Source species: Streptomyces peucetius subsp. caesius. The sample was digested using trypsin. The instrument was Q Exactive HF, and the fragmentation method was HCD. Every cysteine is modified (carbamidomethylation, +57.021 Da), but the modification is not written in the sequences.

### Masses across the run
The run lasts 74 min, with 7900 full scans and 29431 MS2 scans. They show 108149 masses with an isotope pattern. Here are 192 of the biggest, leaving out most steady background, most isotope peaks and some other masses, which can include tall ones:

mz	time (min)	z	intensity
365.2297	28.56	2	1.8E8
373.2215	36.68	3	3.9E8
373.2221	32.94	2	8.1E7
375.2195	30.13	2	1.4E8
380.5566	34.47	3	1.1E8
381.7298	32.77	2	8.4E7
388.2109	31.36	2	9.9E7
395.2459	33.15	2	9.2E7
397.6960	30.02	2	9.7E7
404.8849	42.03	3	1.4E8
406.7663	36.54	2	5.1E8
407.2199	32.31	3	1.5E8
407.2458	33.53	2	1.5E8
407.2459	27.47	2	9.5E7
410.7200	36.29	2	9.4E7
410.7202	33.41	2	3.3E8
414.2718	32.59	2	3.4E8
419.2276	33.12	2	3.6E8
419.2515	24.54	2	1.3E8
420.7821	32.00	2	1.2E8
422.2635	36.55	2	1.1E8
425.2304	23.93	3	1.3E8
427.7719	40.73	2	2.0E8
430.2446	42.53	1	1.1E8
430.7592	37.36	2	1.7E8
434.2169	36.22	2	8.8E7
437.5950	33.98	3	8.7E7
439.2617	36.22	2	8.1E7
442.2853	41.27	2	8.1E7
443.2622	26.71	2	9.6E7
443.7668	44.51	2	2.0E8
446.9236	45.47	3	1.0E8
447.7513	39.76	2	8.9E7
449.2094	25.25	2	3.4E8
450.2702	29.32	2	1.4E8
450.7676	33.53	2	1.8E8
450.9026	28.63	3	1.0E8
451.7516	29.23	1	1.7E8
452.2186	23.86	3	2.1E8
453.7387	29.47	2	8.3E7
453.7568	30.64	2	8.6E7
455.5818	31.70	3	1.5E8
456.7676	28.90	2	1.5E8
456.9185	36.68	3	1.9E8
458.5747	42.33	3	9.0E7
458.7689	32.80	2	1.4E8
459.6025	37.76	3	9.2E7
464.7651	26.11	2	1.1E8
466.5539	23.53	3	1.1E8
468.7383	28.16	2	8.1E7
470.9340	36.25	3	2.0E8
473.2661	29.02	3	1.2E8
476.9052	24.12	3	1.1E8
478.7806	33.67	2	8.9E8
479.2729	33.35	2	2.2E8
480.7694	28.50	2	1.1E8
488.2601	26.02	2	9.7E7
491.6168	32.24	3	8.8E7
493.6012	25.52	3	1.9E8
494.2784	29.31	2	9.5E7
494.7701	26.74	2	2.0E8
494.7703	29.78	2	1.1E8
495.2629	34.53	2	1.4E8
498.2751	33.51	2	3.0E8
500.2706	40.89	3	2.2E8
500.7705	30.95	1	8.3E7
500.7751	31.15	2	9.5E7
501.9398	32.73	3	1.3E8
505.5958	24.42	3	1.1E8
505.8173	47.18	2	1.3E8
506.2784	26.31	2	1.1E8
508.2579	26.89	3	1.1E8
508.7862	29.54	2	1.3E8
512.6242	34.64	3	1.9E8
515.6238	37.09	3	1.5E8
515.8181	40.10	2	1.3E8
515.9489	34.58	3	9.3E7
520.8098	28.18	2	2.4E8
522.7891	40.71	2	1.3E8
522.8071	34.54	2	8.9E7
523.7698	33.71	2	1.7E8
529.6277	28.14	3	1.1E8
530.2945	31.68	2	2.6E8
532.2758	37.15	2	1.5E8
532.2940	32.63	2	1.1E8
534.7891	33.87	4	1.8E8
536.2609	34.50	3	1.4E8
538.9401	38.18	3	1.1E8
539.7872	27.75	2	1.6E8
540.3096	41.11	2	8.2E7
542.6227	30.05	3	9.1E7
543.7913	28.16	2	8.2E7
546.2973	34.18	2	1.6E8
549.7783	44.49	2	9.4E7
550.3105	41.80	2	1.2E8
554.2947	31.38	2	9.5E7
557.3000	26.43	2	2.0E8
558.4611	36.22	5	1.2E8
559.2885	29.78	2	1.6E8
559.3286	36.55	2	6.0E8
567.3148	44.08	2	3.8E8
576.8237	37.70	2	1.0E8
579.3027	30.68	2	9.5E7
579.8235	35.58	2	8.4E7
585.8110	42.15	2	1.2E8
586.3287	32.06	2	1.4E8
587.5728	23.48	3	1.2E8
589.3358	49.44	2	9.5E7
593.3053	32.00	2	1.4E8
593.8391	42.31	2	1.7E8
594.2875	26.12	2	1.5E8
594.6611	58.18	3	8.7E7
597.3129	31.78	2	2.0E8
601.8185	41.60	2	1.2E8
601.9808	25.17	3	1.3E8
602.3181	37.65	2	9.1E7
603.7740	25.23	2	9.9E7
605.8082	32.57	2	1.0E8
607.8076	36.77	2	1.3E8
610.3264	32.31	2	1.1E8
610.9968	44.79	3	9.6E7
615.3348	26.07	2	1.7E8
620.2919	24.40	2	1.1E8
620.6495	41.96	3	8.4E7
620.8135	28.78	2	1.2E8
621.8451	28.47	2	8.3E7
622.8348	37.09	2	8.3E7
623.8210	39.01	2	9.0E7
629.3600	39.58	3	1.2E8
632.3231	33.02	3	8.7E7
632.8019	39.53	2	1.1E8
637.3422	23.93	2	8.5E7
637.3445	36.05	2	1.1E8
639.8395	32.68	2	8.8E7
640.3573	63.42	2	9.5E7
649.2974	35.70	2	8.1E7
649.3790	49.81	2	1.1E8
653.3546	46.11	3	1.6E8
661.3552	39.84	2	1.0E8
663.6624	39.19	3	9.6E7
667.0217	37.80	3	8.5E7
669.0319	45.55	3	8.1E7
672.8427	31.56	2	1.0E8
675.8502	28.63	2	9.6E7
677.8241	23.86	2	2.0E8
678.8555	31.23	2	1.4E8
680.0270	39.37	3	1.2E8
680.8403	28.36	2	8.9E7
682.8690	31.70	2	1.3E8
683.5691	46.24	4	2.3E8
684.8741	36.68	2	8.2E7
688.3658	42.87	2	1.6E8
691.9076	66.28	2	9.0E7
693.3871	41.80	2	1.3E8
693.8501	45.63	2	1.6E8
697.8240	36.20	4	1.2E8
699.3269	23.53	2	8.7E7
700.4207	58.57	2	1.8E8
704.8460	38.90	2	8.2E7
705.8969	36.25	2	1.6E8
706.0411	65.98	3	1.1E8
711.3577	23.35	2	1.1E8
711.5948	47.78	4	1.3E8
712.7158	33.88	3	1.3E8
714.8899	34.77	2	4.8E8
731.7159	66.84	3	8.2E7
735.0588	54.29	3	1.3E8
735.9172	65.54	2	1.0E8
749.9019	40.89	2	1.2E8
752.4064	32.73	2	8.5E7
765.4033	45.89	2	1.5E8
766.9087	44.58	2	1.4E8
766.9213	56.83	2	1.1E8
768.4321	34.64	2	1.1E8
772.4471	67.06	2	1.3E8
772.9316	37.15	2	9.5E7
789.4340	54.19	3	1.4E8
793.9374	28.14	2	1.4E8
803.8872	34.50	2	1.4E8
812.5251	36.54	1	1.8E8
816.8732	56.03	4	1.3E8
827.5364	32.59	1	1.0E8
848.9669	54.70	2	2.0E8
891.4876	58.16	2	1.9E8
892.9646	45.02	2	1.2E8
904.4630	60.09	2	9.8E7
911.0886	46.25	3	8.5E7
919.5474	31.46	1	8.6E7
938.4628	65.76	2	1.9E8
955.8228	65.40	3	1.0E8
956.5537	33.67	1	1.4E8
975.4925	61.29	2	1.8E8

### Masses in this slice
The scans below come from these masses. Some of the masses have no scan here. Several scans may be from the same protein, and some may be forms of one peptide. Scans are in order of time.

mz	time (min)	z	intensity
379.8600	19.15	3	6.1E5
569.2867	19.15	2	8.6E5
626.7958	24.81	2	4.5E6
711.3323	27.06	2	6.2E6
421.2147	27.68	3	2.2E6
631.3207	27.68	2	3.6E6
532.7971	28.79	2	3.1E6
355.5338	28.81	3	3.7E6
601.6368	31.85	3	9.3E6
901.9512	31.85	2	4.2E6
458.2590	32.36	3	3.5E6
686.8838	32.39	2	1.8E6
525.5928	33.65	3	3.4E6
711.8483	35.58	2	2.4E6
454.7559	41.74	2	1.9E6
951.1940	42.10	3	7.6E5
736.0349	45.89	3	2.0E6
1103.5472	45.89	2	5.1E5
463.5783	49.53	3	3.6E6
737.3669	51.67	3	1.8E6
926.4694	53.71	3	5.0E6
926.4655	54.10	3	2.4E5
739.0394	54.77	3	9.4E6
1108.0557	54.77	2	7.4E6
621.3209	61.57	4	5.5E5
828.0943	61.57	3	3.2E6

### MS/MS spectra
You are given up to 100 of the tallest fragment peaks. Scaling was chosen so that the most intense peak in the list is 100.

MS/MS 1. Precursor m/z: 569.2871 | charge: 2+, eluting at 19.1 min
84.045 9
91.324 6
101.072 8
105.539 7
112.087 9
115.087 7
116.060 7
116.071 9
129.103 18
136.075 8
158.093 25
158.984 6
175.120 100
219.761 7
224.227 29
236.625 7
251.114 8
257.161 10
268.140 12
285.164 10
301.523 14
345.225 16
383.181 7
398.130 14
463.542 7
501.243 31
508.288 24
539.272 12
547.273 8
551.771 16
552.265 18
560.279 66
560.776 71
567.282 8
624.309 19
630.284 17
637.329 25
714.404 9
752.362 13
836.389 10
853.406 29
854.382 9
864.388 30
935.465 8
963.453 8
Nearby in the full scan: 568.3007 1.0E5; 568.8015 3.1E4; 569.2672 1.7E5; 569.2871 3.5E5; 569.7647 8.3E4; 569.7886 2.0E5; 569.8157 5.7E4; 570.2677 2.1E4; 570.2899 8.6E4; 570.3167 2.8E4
Assignment: QRTDEYAVR
Assignment confidence: 99%
Other possibilities: -
Assigned peaks: 84.045 imm. E-H2O; 101.072 a1; 112.087 imm. R-NH3; 136.075 imm. Y; 158.093 y1-NH3; 175.120 y1; 257.161 y2-NH3; 268.140 b2-NH3; 285.164 b2; 345.225 y3; 501.243 b4; 508.288 y4; 560.279 parent-H2O++; 560.776 parent-NH3++; 630.284 b5; 637.329 y5; 752.362 y6; 836.389 y7-NH3; 853.406 y7; 864.388 b7; 935.465 a8; 963.453 b8

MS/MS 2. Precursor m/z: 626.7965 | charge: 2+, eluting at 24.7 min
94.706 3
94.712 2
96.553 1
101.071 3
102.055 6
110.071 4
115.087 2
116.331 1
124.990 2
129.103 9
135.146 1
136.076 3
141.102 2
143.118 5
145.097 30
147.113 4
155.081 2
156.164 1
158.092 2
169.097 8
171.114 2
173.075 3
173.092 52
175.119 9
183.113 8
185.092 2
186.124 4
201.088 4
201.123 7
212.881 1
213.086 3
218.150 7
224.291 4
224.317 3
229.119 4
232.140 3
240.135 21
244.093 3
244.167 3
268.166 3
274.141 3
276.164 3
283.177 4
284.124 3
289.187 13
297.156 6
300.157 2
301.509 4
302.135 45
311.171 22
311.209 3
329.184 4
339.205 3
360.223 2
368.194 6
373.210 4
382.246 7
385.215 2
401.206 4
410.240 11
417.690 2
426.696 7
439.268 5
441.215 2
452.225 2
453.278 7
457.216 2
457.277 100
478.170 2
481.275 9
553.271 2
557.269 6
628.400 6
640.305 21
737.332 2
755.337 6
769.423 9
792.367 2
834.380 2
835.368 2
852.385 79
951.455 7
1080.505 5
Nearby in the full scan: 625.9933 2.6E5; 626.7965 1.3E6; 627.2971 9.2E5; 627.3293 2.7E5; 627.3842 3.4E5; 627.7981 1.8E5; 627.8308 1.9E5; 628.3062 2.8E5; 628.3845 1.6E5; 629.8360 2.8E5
Assignment: not identified

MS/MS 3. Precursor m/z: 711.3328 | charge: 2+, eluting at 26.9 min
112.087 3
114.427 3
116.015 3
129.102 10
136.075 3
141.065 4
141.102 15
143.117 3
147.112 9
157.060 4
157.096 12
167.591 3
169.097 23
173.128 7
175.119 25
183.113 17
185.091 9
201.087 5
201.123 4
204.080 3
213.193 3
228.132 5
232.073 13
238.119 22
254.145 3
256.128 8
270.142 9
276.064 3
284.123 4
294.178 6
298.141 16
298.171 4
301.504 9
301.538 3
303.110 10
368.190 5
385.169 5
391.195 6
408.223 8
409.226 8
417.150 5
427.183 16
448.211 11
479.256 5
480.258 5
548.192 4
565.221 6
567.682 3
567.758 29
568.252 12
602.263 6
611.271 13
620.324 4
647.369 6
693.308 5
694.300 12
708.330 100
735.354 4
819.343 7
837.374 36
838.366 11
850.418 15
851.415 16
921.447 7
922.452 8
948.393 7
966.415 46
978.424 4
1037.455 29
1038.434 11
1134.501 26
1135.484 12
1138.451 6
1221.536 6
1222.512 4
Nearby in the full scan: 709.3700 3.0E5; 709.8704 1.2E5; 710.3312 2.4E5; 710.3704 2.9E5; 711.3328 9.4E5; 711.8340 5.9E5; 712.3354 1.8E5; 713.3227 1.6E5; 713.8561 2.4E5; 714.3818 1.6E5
Assignment: LSSPAEEPYGSER
Assignment confidence: 99%
Other possibilities: -
Source protein: dCTP deaminase, dUMP-forming (dcd, A0ABY6ICH6)
Assigned peaks: 112.087 imm. R-NH3; 136.075 imm. Y; 141.102 internal PA-CO; 157.096 internal SP-CO; 169.097 internal PA; 173.128 a2; 175.119 y1; 183.113 b2-H2O; 185.091 internal SP; 201.087 internal AE; 201.123 b2; 238.119 internal SPA-H2O; 256.128 internal SPA; 270.142 b3-H2O; 298.141 internal PAE; 385.169 internal SPAE; 391.195 y3; 427.183 internal PAEE; 448.211 y4; 567.758 y10++; 602.263 y11-H2O++; 611.271 y5; 708.330 y6; 837.374 y7; 948.393 y8-H2O; 966.415 y8; 1037.455 y9; 1134.501 y10; 1221.536 y11

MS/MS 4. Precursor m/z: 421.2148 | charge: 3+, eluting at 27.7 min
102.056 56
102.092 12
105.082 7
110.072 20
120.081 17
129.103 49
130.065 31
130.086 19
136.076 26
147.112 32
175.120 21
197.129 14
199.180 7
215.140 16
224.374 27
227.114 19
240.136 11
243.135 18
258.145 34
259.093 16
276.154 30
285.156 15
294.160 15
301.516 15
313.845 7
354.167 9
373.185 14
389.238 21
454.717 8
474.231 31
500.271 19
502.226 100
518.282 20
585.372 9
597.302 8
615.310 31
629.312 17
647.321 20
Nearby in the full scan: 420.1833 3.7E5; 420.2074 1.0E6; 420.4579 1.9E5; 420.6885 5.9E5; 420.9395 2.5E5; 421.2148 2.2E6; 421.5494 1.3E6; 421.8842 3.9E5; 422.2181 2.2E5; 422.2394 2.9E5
Assignment: SREELEELEK
Assignment confidence: 99%
Other possibilities: -
Source protein: Tyrosine--tRNA ligase (tyrS, A0ABY6I6N4)
Assigned peaks: 102.056 imm. E; 129.103 y1-H2O; 130.065 y2-NH3++; 130.086 y1-NH3; 147.112 y1; 215.140 internal EL-CO; 227.114 b2-NH3; 243.135 internal EL; 258.145 y2-H2O; 259.093 internal EE; 276.154 y2; 373.185 b3; 389.238 y3; 474.231 a4; 500.271 y4-H2O; 502.226 b4; 518.282 y4; 597.302 b5-H2O; 615.310 b5; 629.312 y5-H2O; 647.321 y5

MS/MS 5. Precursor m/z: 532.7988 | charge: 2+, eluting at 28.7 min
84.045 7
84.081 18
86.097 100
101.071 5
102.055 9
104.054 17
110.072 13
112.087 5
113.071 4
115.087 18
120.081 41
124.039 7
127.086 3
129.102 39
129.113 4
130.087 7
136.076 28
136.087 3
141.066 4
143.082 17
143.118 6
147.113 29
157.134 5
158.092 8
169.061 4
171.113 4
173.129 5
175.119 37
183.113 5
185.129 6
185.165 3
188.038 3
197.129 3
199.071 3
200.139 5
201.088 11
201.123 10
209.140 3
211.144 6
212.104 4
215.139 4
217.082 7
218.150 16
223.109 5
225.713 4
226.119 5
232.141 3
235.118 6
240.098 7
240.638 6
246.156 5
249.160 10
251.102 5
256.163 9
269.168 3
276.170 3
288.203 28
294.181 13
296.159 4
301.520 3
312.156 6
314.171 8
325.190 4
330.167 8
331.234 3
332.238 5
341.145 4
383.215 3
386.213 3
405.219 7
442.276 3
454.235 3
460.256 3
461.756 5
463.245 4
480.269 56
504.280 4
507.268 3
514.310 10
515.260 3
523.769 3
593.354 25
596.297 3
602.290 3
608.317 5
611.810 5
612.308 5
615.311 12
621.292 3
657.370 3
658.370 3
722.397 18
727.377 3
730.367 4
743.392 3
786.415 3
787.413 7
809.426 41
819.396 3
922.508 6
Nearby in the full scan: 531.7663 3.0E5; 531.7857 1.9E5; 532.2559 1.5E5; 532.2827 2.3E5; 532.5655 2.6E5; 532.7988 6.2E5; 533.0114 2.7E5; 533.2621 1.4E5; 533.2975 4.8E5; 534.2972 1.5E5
Assignment: AALSELPHAR
Assignment confidence: 99%
Other possibilities: -
Source protein: Tyrosine--tRNA ligase (tyrS, A0ABY6I6N4)
Assigned peaks: 84.045 imm. E-H2O; 86.097 imm. L/I; 102.055 imm. E; 110.072 imm. H; 112.087 imm. R-NH3; 115.087 a2; 129.113 imm. R; 143.082 b2; 158.092 y1-NH3; 175.119 y1; 246.156 y2; 256.163 b3; 312.156 internal LSE-H2O; 325.190 b4-H2O; 330.167 internal LSE; 383.215 y3; 405.219 y7++; 454.235 b5-H2O; 461.756 y8++; 463.245 y4-NH3; 480.269 y4; 593.354 y5; 722.397 y6; 809.426 y7; 922.508 y8

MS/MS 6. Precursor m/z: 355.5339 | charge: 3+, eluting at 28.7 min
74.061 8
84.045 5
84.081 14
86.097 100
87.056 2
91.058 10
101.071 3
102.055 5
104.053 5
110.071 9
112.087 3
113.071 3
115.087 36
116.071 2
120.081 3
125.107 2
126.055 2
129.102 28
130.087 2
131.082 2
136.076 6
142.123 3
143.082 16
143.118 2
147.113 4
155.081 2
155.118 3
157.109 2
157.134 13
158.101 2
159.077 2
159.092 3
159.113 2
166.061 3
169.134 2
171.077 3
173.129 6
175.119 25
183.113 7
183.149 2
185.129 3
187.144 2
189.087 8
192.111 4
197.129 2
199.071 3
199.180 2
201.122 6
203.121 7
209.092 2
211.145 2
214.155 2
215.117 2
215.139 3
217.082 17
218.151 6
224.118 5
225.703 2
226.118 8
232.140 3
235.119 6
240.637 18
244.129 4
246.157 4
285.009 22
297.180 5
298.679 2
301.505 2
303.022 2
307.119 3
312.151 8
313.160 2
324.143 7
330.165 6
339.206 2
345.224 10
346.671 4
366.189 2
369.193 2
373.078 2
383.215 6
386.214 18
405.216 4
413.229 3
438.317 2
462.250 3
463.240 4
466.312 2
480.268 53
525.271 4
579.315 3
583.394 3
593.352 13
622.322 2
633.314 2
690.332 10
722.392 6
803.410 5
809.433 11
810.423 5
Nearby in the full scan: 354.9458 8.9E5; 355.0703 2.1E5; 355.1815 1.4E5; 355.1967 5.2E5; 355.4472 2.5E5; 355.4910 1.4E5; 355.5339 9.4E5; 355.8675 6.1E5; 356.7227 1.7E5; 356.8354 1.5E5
Same neutral mass as scan 5, in a different charge state and at about the same time. Recurring here: scan 5's y1, y2, y3, y4, y5, y6, y7 and y7++.
Assignment: AALSELPHAR
Assignment confidence: 99%
Other possibilities: -
Source protein: Tyrosine--tRNA ligase (tyrS, A0ABY6I6N4)
Assigned peaks: 84.045 imm. E-H2O; 86.097 imm. L/I; 102.055 imm. E; 110.071 imm. H; 112.087 imm. R-NH3; 115.087 a2; 143.082 b2; 157.109 y1-H2O; 157.134 internal AL-CO; 173.129 internal LS-CO; 175.119 y1; 183.113 internal LS-H2O; 183.149 internal LP-CO; 185.129 internal AL; 189.087 internal SE-CO; 192.111 y3++; 199.071 internal SE-H2O; 201.122 internal LS; 211.145 internal LP; 217.082 internal SE; 235.119 internal PH; 240.637 y4++; 246.157 y2; 297.180 y5++; 330.165 internal LSE; 366.189 y3-NH3; 383.215 y3; 405.216 y7++; 463.240 y4-NH3; 480.268 y4; 593.352 y5; 722.392 y6; 809.433 y7

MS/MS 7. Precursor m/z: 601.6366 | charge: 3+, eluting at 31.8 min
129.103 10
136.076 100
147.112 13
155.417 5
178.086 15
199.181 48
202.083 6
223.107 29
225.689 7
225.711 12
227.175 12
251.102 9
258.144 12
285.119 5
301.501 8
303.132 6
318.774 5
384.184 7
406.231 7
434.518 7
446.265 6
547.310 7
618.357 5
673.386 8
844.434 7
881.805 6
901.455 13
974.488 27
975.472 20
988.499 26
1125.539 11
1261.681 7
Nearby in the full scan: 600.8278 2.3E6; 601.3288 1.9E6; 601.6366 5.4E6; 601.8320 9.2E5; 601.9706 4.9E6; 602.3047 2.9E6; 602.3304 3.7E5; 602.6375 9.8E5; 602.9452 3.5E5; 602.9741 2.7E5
Assignment: YSNTVLHSGPEATGLEK
Assignment confidence: 99%
Other possibilities: -
Assigned peaks: 129.103 y1-H2O; 136.076 imm. Y; 147.112 y1; 202.083 internal SN; 223.107 a2; 251.102 b2; 258.144 y2-H2O; 285.119 internal SNT-H2O; 303.132 internal SNT; 446.265 y4; 547.310 y5; 618.357 y6; 844.434 y8; 901.455 y9; 988.499 y10; 1125.539 y11

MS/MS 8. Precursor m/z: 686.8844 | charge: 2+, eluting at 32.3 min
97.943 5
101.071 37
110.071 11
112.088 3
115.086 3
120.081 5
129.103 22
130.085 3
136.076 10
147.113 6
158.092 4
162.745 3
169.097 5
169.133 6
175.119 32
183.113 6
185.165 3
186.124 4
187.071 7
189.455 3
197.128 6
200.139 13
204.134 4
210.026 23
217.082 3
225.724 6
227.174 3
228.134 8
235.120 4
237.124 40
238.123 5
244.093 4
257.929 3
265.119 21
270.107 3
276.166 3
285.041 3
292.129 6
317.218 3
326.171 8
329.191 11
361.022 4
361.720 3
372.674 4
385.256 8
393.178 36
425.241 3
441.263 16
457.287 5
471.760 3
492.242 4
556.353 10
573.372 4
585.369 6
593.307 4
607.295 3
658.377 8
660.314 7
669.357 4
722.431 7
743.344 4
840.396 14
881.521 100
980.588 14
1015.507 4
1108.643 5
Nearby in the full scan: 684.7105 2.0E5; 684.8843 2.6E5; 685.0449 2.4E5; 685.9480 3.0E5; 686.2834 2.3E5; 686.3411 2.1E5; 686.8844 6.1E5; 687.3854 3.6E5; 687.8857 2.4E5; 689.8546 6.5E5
Assignment: TYQVPVEVKPGR
Assignment confidence: 99%
Other possibilities: -
Assigned peaks: 101.071 imm. Q; 112.088 imm. R-NH3; 136.076 imm. Y; 158.092 y1-NH3; 169.133 internal VP-CO; 175.119 y1; 197.128 internal VP; 200.139 internal QV-CO; 228.134 internal QV; 237.124 a2; 265.119 b2; 292.129 internal YQ; 326.171 internal PVE; 329.191 y3; 393.178 b3; 425.241 internal VPVE; 441.263 y8++; 457.287 y4; 492.242 b4; 556.353 y5; 881.521 y8; 980.588 y9; 1108.643 y10

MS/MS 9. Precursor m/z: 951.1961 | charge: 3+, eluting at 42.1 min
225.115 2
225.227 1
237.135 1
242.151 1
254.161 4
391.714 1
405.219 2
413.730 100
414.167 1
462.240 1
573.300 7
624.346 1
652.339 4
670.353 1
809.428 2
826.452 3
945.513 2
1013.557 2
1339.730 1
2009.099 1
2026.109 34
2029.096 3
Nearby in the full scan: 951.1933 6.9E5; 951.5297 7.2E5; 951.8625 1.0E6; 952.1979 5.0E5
Assignment: LQLAGHRPLALVGGATGQIGDPRPTAER
Assignment confidence: 60%
Other possibilities: -
Source protein: Tyrosine--tRNA ligase (tyrS, A0ABY6I6N4), if the peptide is right
Assigned peaks: 242.151 b2; 254.161 internal RP; 405.219 y7-NH3++; 413.730 y7++; 462.240 y8-H2O++; 573.300 y5; 652.339 internal PRPTAE; 809.428 y7-NH3; 826.452 y7; 945.513 parent-NH3+++; 1013.557 b21++; 2009.099 b21-NH3; 2026.109 b21

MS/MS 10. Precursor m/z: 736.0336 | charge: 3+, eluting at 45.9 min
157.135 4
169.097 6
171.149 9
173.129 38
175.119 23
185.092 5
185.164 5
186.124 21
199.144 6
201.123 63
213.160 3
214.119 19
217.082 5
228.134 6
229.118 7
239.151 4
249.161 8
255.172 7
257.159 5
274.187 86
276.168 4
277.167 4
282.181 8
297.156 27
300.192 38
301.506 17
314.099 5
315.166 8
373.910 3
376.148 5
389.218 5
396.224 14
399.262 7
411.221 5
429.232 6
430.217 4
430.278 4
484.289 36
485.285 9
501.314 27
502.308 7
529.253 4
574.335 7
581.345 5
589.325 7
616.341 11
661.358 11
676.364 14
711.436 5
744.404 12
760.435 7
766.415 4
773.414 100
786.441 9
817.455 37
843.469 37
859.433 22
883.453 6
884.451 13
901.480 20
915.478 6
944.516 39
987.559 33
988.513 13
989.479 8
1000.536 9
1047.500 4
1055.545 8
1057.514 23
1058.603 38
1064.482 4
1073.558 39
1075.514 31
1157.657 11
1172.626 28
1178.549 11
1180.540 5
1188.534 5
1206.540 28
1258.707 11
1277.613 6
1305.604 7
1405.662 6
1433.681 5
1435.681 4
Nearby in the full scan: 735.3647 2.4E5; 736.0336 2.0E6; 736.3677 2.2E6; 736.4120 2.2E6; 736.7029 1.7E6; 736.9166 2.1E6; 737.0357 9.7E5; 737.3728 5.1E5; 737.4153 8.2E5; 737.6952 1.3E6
Assignment: VRIDPYDESMVQPSSIDVR
Assignment confidence: 99%
Other possibilities: -
Source protein: dCTP deaminase, dUMP-forming (dcd, A0ABY6ICH6)
Assigned peaks: 175.119 y1; 239.151 b2-NH3; 257.159 y2-NH3; 274.187 y2; 376.148 internal DPY; 389.218 y3; 430.217 b7++; 484.289 b4; 502.308 y4; 529.253 b9-H2O++; 581.345 b5; 589.325 y5; 676.364 y6; 744.404 b6; 773.414 y7; 859.433 b7; 883.453 y8-H2O; 884.451 y8-NH3; 901.480 y8; 1000.536 y9; 1057.514 b9-H2O; 1075.514 b9; 1178.549 a10; 1188.534 b10-H2O; 1206.540 b10; 1305.604 b11; 1433.681 b12
Looks chimeric with: SLVVETGGLDAGVVR, charge 2, m/z 736.41; its peaks: 201.123 b2; 300.192 b3; 399.262 b4; 430.278 y4; 501.314 y5; 616.341 y6; 843.469 y9; 944.516 y10; 1073.558 y11; 1172.626 y12

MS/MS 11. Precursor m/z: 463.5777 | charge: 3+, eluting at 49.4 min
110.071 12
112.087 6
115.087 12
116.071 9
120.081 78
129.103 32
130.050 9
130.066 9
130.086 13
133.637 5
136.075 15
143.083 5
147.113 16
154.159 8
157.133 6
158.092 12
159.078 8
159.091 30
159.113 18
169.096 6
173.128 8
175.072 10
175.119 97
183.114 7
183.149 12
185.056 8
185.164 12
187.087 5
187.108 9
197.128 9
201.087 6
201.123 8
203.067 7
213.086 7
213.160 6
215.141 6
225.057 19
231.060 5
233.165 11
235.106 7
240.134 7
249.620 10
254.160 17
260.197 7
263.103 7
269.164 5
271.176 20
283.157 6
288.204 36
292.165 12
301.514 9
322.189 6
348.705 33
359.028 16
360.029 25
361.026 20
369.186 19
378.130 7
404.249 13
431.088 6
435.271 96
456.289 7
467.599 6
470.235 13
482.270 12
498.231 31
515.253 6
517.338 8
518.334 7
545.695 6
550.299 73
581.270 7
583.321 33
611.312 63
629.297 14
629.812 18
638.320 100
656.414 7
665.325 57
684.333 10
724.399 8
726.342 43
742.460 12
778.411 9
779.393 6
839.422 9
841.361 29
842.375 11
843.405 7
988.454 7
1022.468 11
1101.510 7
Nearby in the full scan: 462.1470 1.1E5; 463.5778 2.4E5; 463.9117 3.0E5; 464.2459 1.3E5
Assignment: not identified

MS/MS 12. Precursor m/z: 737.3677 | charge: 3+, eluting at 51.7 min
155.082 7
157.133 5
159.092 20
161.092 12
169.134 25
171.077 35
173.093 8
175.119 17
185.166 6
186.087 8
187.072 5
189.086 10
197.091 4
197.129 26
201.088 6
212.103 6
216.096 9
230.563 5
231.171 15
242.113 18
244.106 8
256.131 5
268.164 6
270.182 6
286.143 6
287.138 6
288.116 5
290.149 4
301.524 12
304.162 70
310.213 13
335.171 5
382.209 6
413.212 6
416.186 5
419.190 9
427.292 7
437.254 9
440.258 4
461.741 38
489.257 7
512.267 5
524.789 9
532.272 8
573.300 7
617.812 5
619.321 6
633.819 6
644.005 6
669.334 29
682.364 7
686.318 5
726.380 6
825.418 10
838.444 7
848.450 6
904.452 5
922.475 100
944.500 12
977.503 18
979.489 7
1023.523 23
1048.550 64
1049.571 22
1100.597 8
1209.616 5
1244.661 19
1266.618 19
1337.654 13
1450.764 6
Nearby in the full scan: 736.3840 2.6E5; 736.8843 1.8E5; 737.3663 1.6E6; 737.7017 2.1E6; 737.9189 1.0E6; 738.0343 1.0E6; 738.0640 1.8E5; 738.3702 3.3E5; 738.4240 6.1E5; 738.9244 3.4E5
Assignment: STANTEGVLAGWTPGVHLDER
Assignment confidence: 99%
Other possibilities: -
Assigned peaks: 155.082 internal PG; 159.092 imm. W; 161.092 a2; 171.077 b2-H2O; 173.093 internal TA; 175.119 y1; 186.087 internal AN; 187.072 internal EG; 189.086 b2; 216.096 internal NT; 242.113 b3-H2O; 244.106 internal GW; 256.131 internal TPG; 270.182 internal GVL; 287.138 y2-NH3; 304.162 y2; 335.171 y5++; 413.212 y7++; 419.190 y3; 461.741 y8++; 512.267 y9++; 532.272 y4; 619.321 internal PGVHLD; 633.819 y11++; 669.334 y5; 825.418 y7; 904.452 y8-H2O; 922.475 y8; 1023.523 y9; 1209.616 y10; 1266.618 y11; 1337.654 y12; 1450.764 y13

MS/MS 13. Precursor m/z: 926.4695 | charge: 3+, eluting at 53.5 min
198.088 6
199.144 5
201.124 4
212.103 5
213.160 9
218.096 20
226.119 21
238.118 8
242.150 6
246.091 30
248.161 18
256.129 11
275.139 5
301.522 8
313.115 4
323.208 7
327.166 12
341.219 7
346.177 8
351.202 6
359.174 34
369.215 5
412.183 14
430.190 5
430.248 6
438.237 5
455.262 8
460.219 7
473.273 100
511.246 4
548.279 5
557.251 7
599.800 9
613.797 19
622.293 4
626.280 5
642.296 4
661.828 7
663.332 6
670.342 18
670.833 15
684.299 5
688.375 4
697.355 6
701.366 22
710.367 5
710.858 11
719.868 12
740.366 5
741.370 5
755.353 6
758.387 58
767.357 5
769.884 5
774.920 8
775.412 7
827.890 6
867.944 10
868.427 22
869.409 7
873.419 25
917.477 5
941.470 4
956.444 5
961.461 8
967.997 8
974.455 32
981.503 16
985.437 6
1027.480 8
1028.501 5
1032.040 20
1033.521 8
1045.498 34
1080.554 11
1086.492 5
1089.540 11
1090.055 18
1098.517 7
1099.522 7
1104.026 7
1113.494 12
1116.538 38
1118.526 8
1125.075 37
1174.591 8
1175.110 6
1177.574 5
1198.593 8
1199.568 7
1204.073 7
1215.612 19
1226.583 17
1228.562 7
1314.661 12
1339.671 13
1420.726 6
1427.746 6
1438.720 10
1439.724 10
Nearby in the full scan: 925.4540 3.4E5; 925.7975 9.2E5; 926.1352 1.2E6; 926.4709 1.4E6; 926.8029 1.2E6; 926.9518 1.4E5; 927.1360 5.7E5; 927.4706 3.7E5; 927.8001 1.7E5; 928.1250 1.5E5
Assignment: VDNTVADGATVGEGASVGPFAYLRPGTR
Assignment confidence: 90%
Other possibilities: -
Assigned peaks: 412.183 b4-H2O; 430.190 b4; 430.248 y4; 511.246 b5-H2O; 774.920 y15++; 867.944 y17++; 917.477 y18++; 967.997 y19++; 1032.040 y21++; 1080.554 y22-H2O++; 1089.540 y22++; 1116.538 y23-NH3++; 1125.075 y23++; 1174.591 b24++; 1339.671 y27++

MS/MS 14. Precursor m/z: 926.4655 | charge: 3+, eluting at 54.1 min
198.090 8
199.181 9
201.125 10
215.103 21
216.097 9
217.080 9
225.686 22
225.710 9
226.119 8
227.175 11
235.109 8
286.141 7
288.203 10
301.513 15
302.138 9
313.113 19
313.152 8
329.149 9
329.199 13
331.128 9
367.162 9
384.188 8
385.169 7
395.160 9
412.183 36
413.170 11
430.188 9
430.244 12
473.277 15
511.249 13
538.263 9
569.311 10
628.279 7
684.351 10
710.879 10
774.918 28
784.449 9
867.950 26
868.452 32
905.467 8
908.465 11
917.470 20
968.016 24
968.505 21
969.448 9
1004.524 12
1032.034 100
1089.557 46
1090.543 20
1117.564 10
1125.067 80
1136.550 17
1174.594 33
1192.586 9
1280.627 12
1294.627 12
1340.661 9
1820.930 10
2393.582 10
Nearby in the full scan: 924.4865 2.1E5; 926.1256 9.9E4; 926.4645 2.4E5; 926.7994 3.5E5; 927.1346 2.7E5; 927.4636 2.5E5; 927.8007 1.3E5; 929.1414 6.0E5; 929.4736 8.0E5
Same precursor as scan 13. Shared peaks include that scan's y4, y15++, y17++, y18++, y19++, y21++, y22++ and y23++.
Assignment: VDNTVADGATVGEGASVGPFAYLRPGTR
Assignment confidence: 90%
Other possibilities: -
Assigned peaks: 201.125 internal TV; 215.103 b2; 216.097 internal NT; 235.109 internal AY; 286.141 internal VAD; 329.149 b3; 412.183 b4-H2O; 413.170 b4-NH3; 430.188 b4; 430.244 y4; 511.249 b5-H2O; 569.311 y5-NH3; 710.879 y13++; 774.918 y15++; 867.950 y17++; 868.452 y17++ 13C; 908.465 y18-H2O++; 917.470 y18++; 968.016 y19++; 1032.034 y21++; 1089.557 y22++; 1125.067 y23++; 1174.594 b24++

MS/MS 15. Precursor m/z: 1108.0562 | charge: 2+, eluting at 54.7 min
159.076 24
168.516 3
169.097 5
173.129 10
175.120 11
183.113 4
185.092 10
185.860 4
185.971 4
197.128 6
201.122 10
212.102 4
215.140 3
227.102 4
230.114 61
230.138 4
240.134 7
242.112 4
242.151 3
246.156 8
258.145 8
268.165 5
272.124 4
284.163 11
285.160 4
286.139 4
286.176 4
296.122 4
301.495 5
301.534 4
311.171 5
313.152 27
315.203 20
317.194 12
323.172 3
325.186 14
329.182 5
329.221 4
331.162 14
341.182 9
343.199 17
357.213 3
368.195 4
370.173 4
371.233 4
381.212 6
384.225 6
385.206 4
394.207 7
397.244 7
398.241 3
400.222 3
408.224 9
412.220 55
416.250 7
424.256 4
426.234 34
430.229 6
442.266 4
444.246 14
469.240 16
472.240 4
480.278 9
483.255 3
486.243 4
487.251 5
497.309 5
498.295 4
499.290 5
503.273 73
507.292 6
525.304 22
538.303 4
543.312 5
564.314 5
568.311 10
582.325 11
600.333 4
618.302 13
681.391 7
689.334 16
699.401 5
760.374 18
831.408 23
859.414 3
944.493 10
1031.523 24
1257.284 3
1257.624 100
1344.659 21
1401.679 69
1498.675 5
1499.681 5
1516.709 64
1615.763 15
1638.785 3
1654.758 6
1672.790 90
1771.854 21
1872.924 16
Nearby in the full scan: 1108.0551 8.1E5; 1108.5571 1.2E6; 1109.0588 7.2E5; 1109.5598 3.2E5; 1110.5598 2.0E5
Assignment: TGAITVGVDGSPESLAAADWAAR
Assignment confidence: 99%
Other possibilities: -
Assigned peaks: 159.076 b2; 173.129 internal TV-CO; 175.120 y1; 183.113 internal TV-H2O; 185.092 internal SP; 197.128 internal IT-H2O; 201.122 internal TV; 212.102 b3-H2O; 215.140 internal IT; 227.102 internal PE; 230.114 b3; 240.134 internal TVG-H2O; 242.112 internal GSP; 242.151 internal GAI; 246.156 y2; 258.145 internal TVG; 268.165 internal AIT-H2O; 272.124 internal GVD; 286.176 internal AIT; 315.203 a4; 317.194 y3; 325.186 b4-H2O; 343.199 b4; 357.213 internal TVGV; 416.250 a5; 426.234 b5-H2O; 444.246 b5; 486.243 y4-NH3; 503.273 y4; 525.304 b6-H2O; 543.312 b6; 582.325 b7-H2O; 600.333 b7; 618.302 y5; 681.391 b8-H2O; 689.334 y6; 699.401 b8; 760.374 y7; 831.408 y8; 944.493 y9; 1031.523 y10; 1257.624 y12; 1344.659 y13; 1401.679 y14; 1498.675 y15-H2O; 1499.681 y15-NH3; 1516.709 y15; 1615.763 y16; 1654.758 y17-H2O; 1672.790 y17; 1771.854 y18; 1872.924 y19

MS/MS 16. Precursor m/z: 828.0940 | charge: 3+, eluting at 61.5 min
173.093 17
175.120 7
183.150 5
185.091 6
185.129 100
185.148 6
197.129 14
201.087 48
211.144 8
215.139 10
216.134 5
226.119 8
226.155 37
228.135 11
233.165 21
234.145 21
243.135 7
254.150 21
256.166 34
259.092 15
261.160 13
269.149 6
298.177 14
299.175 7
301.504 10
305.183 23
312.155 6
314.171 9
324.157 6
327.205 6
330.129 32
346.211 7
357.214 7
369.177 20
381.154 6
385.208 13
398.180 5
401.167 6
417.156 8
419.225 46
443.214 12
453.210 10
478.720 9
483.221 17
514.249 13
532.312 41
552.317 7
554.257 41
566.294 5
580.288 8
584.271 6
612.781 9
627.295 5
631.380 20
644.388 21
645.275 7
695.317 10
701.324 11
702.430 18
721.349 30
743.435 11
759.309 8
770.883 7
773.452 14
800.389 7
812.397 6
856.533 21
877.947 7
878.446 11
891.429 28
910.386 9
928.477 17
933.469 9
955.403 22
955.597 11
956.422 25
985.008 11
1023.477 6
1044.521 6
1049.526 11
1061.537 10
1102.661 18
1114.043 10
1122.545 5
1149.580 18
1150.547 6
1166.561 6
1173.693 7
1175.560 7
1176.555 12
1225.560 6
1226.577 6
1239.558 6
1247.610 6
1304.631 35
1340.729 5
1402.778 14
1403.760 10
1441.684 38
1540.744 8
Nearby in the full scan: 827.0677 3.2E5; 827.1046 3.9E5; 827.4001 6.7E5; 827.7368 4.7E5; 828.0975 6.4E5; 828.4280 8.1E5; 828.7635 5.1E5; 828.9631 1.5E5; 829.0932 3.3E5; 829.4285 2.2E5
Assignment: ALAEELTTLVHGADQCAAVINASK
Assignment confidence: 99%
Other possibilities: -
Source protein: Tyrosine--tRNA ligase (tyrS, A0ABY6I6N4)
Assigned peaks: 185.129 b2; 216.134 y2-H2O; 234.145 y2; 256.166 b3; 305.183 y3; 314.171 internal LAE; 327.205 internal VIN; 330.129 internal AEE; 357.214 a4; 381.154 internal HGAD; 385.208 b4; 419.225 y4; 443.214 internal LAEE; 514.249 b5; 532.312 y5; 631.380 y6; 721.349 y14++; 770.883 y15++; 773.452 y8; 877.947 y17++; 878.446 y17++ 13C; 928.477 y18++; 933.469 y9; 985.008 y19++; 1044.521 y10-NH3; 1049.526 y20++; 1061.537 y10; 1114.043 y21++; 1149.580 y22++; 1176.555 y11; 1247.610 y12; 1304.631 y13; 1441.684 y14; 1540.744 y15

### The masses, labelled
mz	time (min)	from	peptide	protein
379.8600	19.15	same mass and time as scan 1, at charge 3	QRTDEYAVR	-
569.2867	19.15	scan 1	QRTDEYAVR	-
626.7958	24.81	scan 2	unassigned	-
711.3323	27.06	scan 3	LSSPAEEPYGSER	dcd
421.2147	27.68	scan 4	SREELEELEK	tyrS
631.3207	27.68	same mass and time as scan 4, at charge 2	SREELEELEK	tyrS
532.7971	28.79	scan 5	AALSELPHAR	tyrS
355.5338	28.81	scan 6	AALSELPHAR	tyrS
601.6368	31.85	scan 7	YSNTVLHSGPEATGLEK	-
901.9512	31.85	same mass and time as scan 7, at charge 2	YSNTVLHSGPEATGLEK	-
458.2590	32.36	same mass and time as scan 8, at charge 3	TYQVPVEVKPGR	-
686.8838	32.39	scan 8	TYQVPVEVKPGR	-
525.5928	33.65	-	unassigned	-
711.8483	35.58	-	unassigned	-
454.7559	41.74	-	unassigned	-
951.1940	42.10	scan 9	LQLAGHRPLALVGGATGQIGDPRPTAER (uncertain)	tyrS, if the peptide is right
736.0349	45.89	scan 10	VRIDPYDESMVQPSSIDVR	dcd
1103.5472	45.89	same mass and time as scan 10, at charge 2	VRIDPYDESMVQPSSIDVR	dcd
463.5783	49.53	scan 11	unassigned	-
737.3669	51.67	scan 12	STANTEGVLAGWTPGVHLDER	-
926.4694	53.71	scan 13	VDNTVADGATVGEGASVGPFAYLRPGTR	-
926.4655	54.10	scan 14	VDNTVADGATVGEGASVGPFAYLRPGTR	-
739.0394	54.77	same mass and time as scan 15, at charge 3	TGAITVGVDGSPESLAAADWAAR	-
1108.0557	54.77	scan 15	TGAITVGVDGSPESLAAADWAAR	-
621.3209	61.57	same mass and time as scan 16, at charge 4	ALAEELTTLVHGADQCAAVINASK	tyrS
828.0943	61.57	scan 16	ALAEELTTLVHGADQCAAVINASK	tyrS

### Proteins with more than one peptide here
- Scans 3 and 10: 2 peptides of dCTP deaminase, dUMP-forming (dcd, A0ABY6ICH6). These scans cover residues 17-35 and 154-166 of its 191 residues.
- Scans 4, 5, 6 and 16: 3 peptides of Tyrosine--tRNA ligase (tyrS, A0ABY6I6N4). These scans cover residues 275-284, 298-321 and 339-348 of its 422 residues. Scan 9 may belong here too.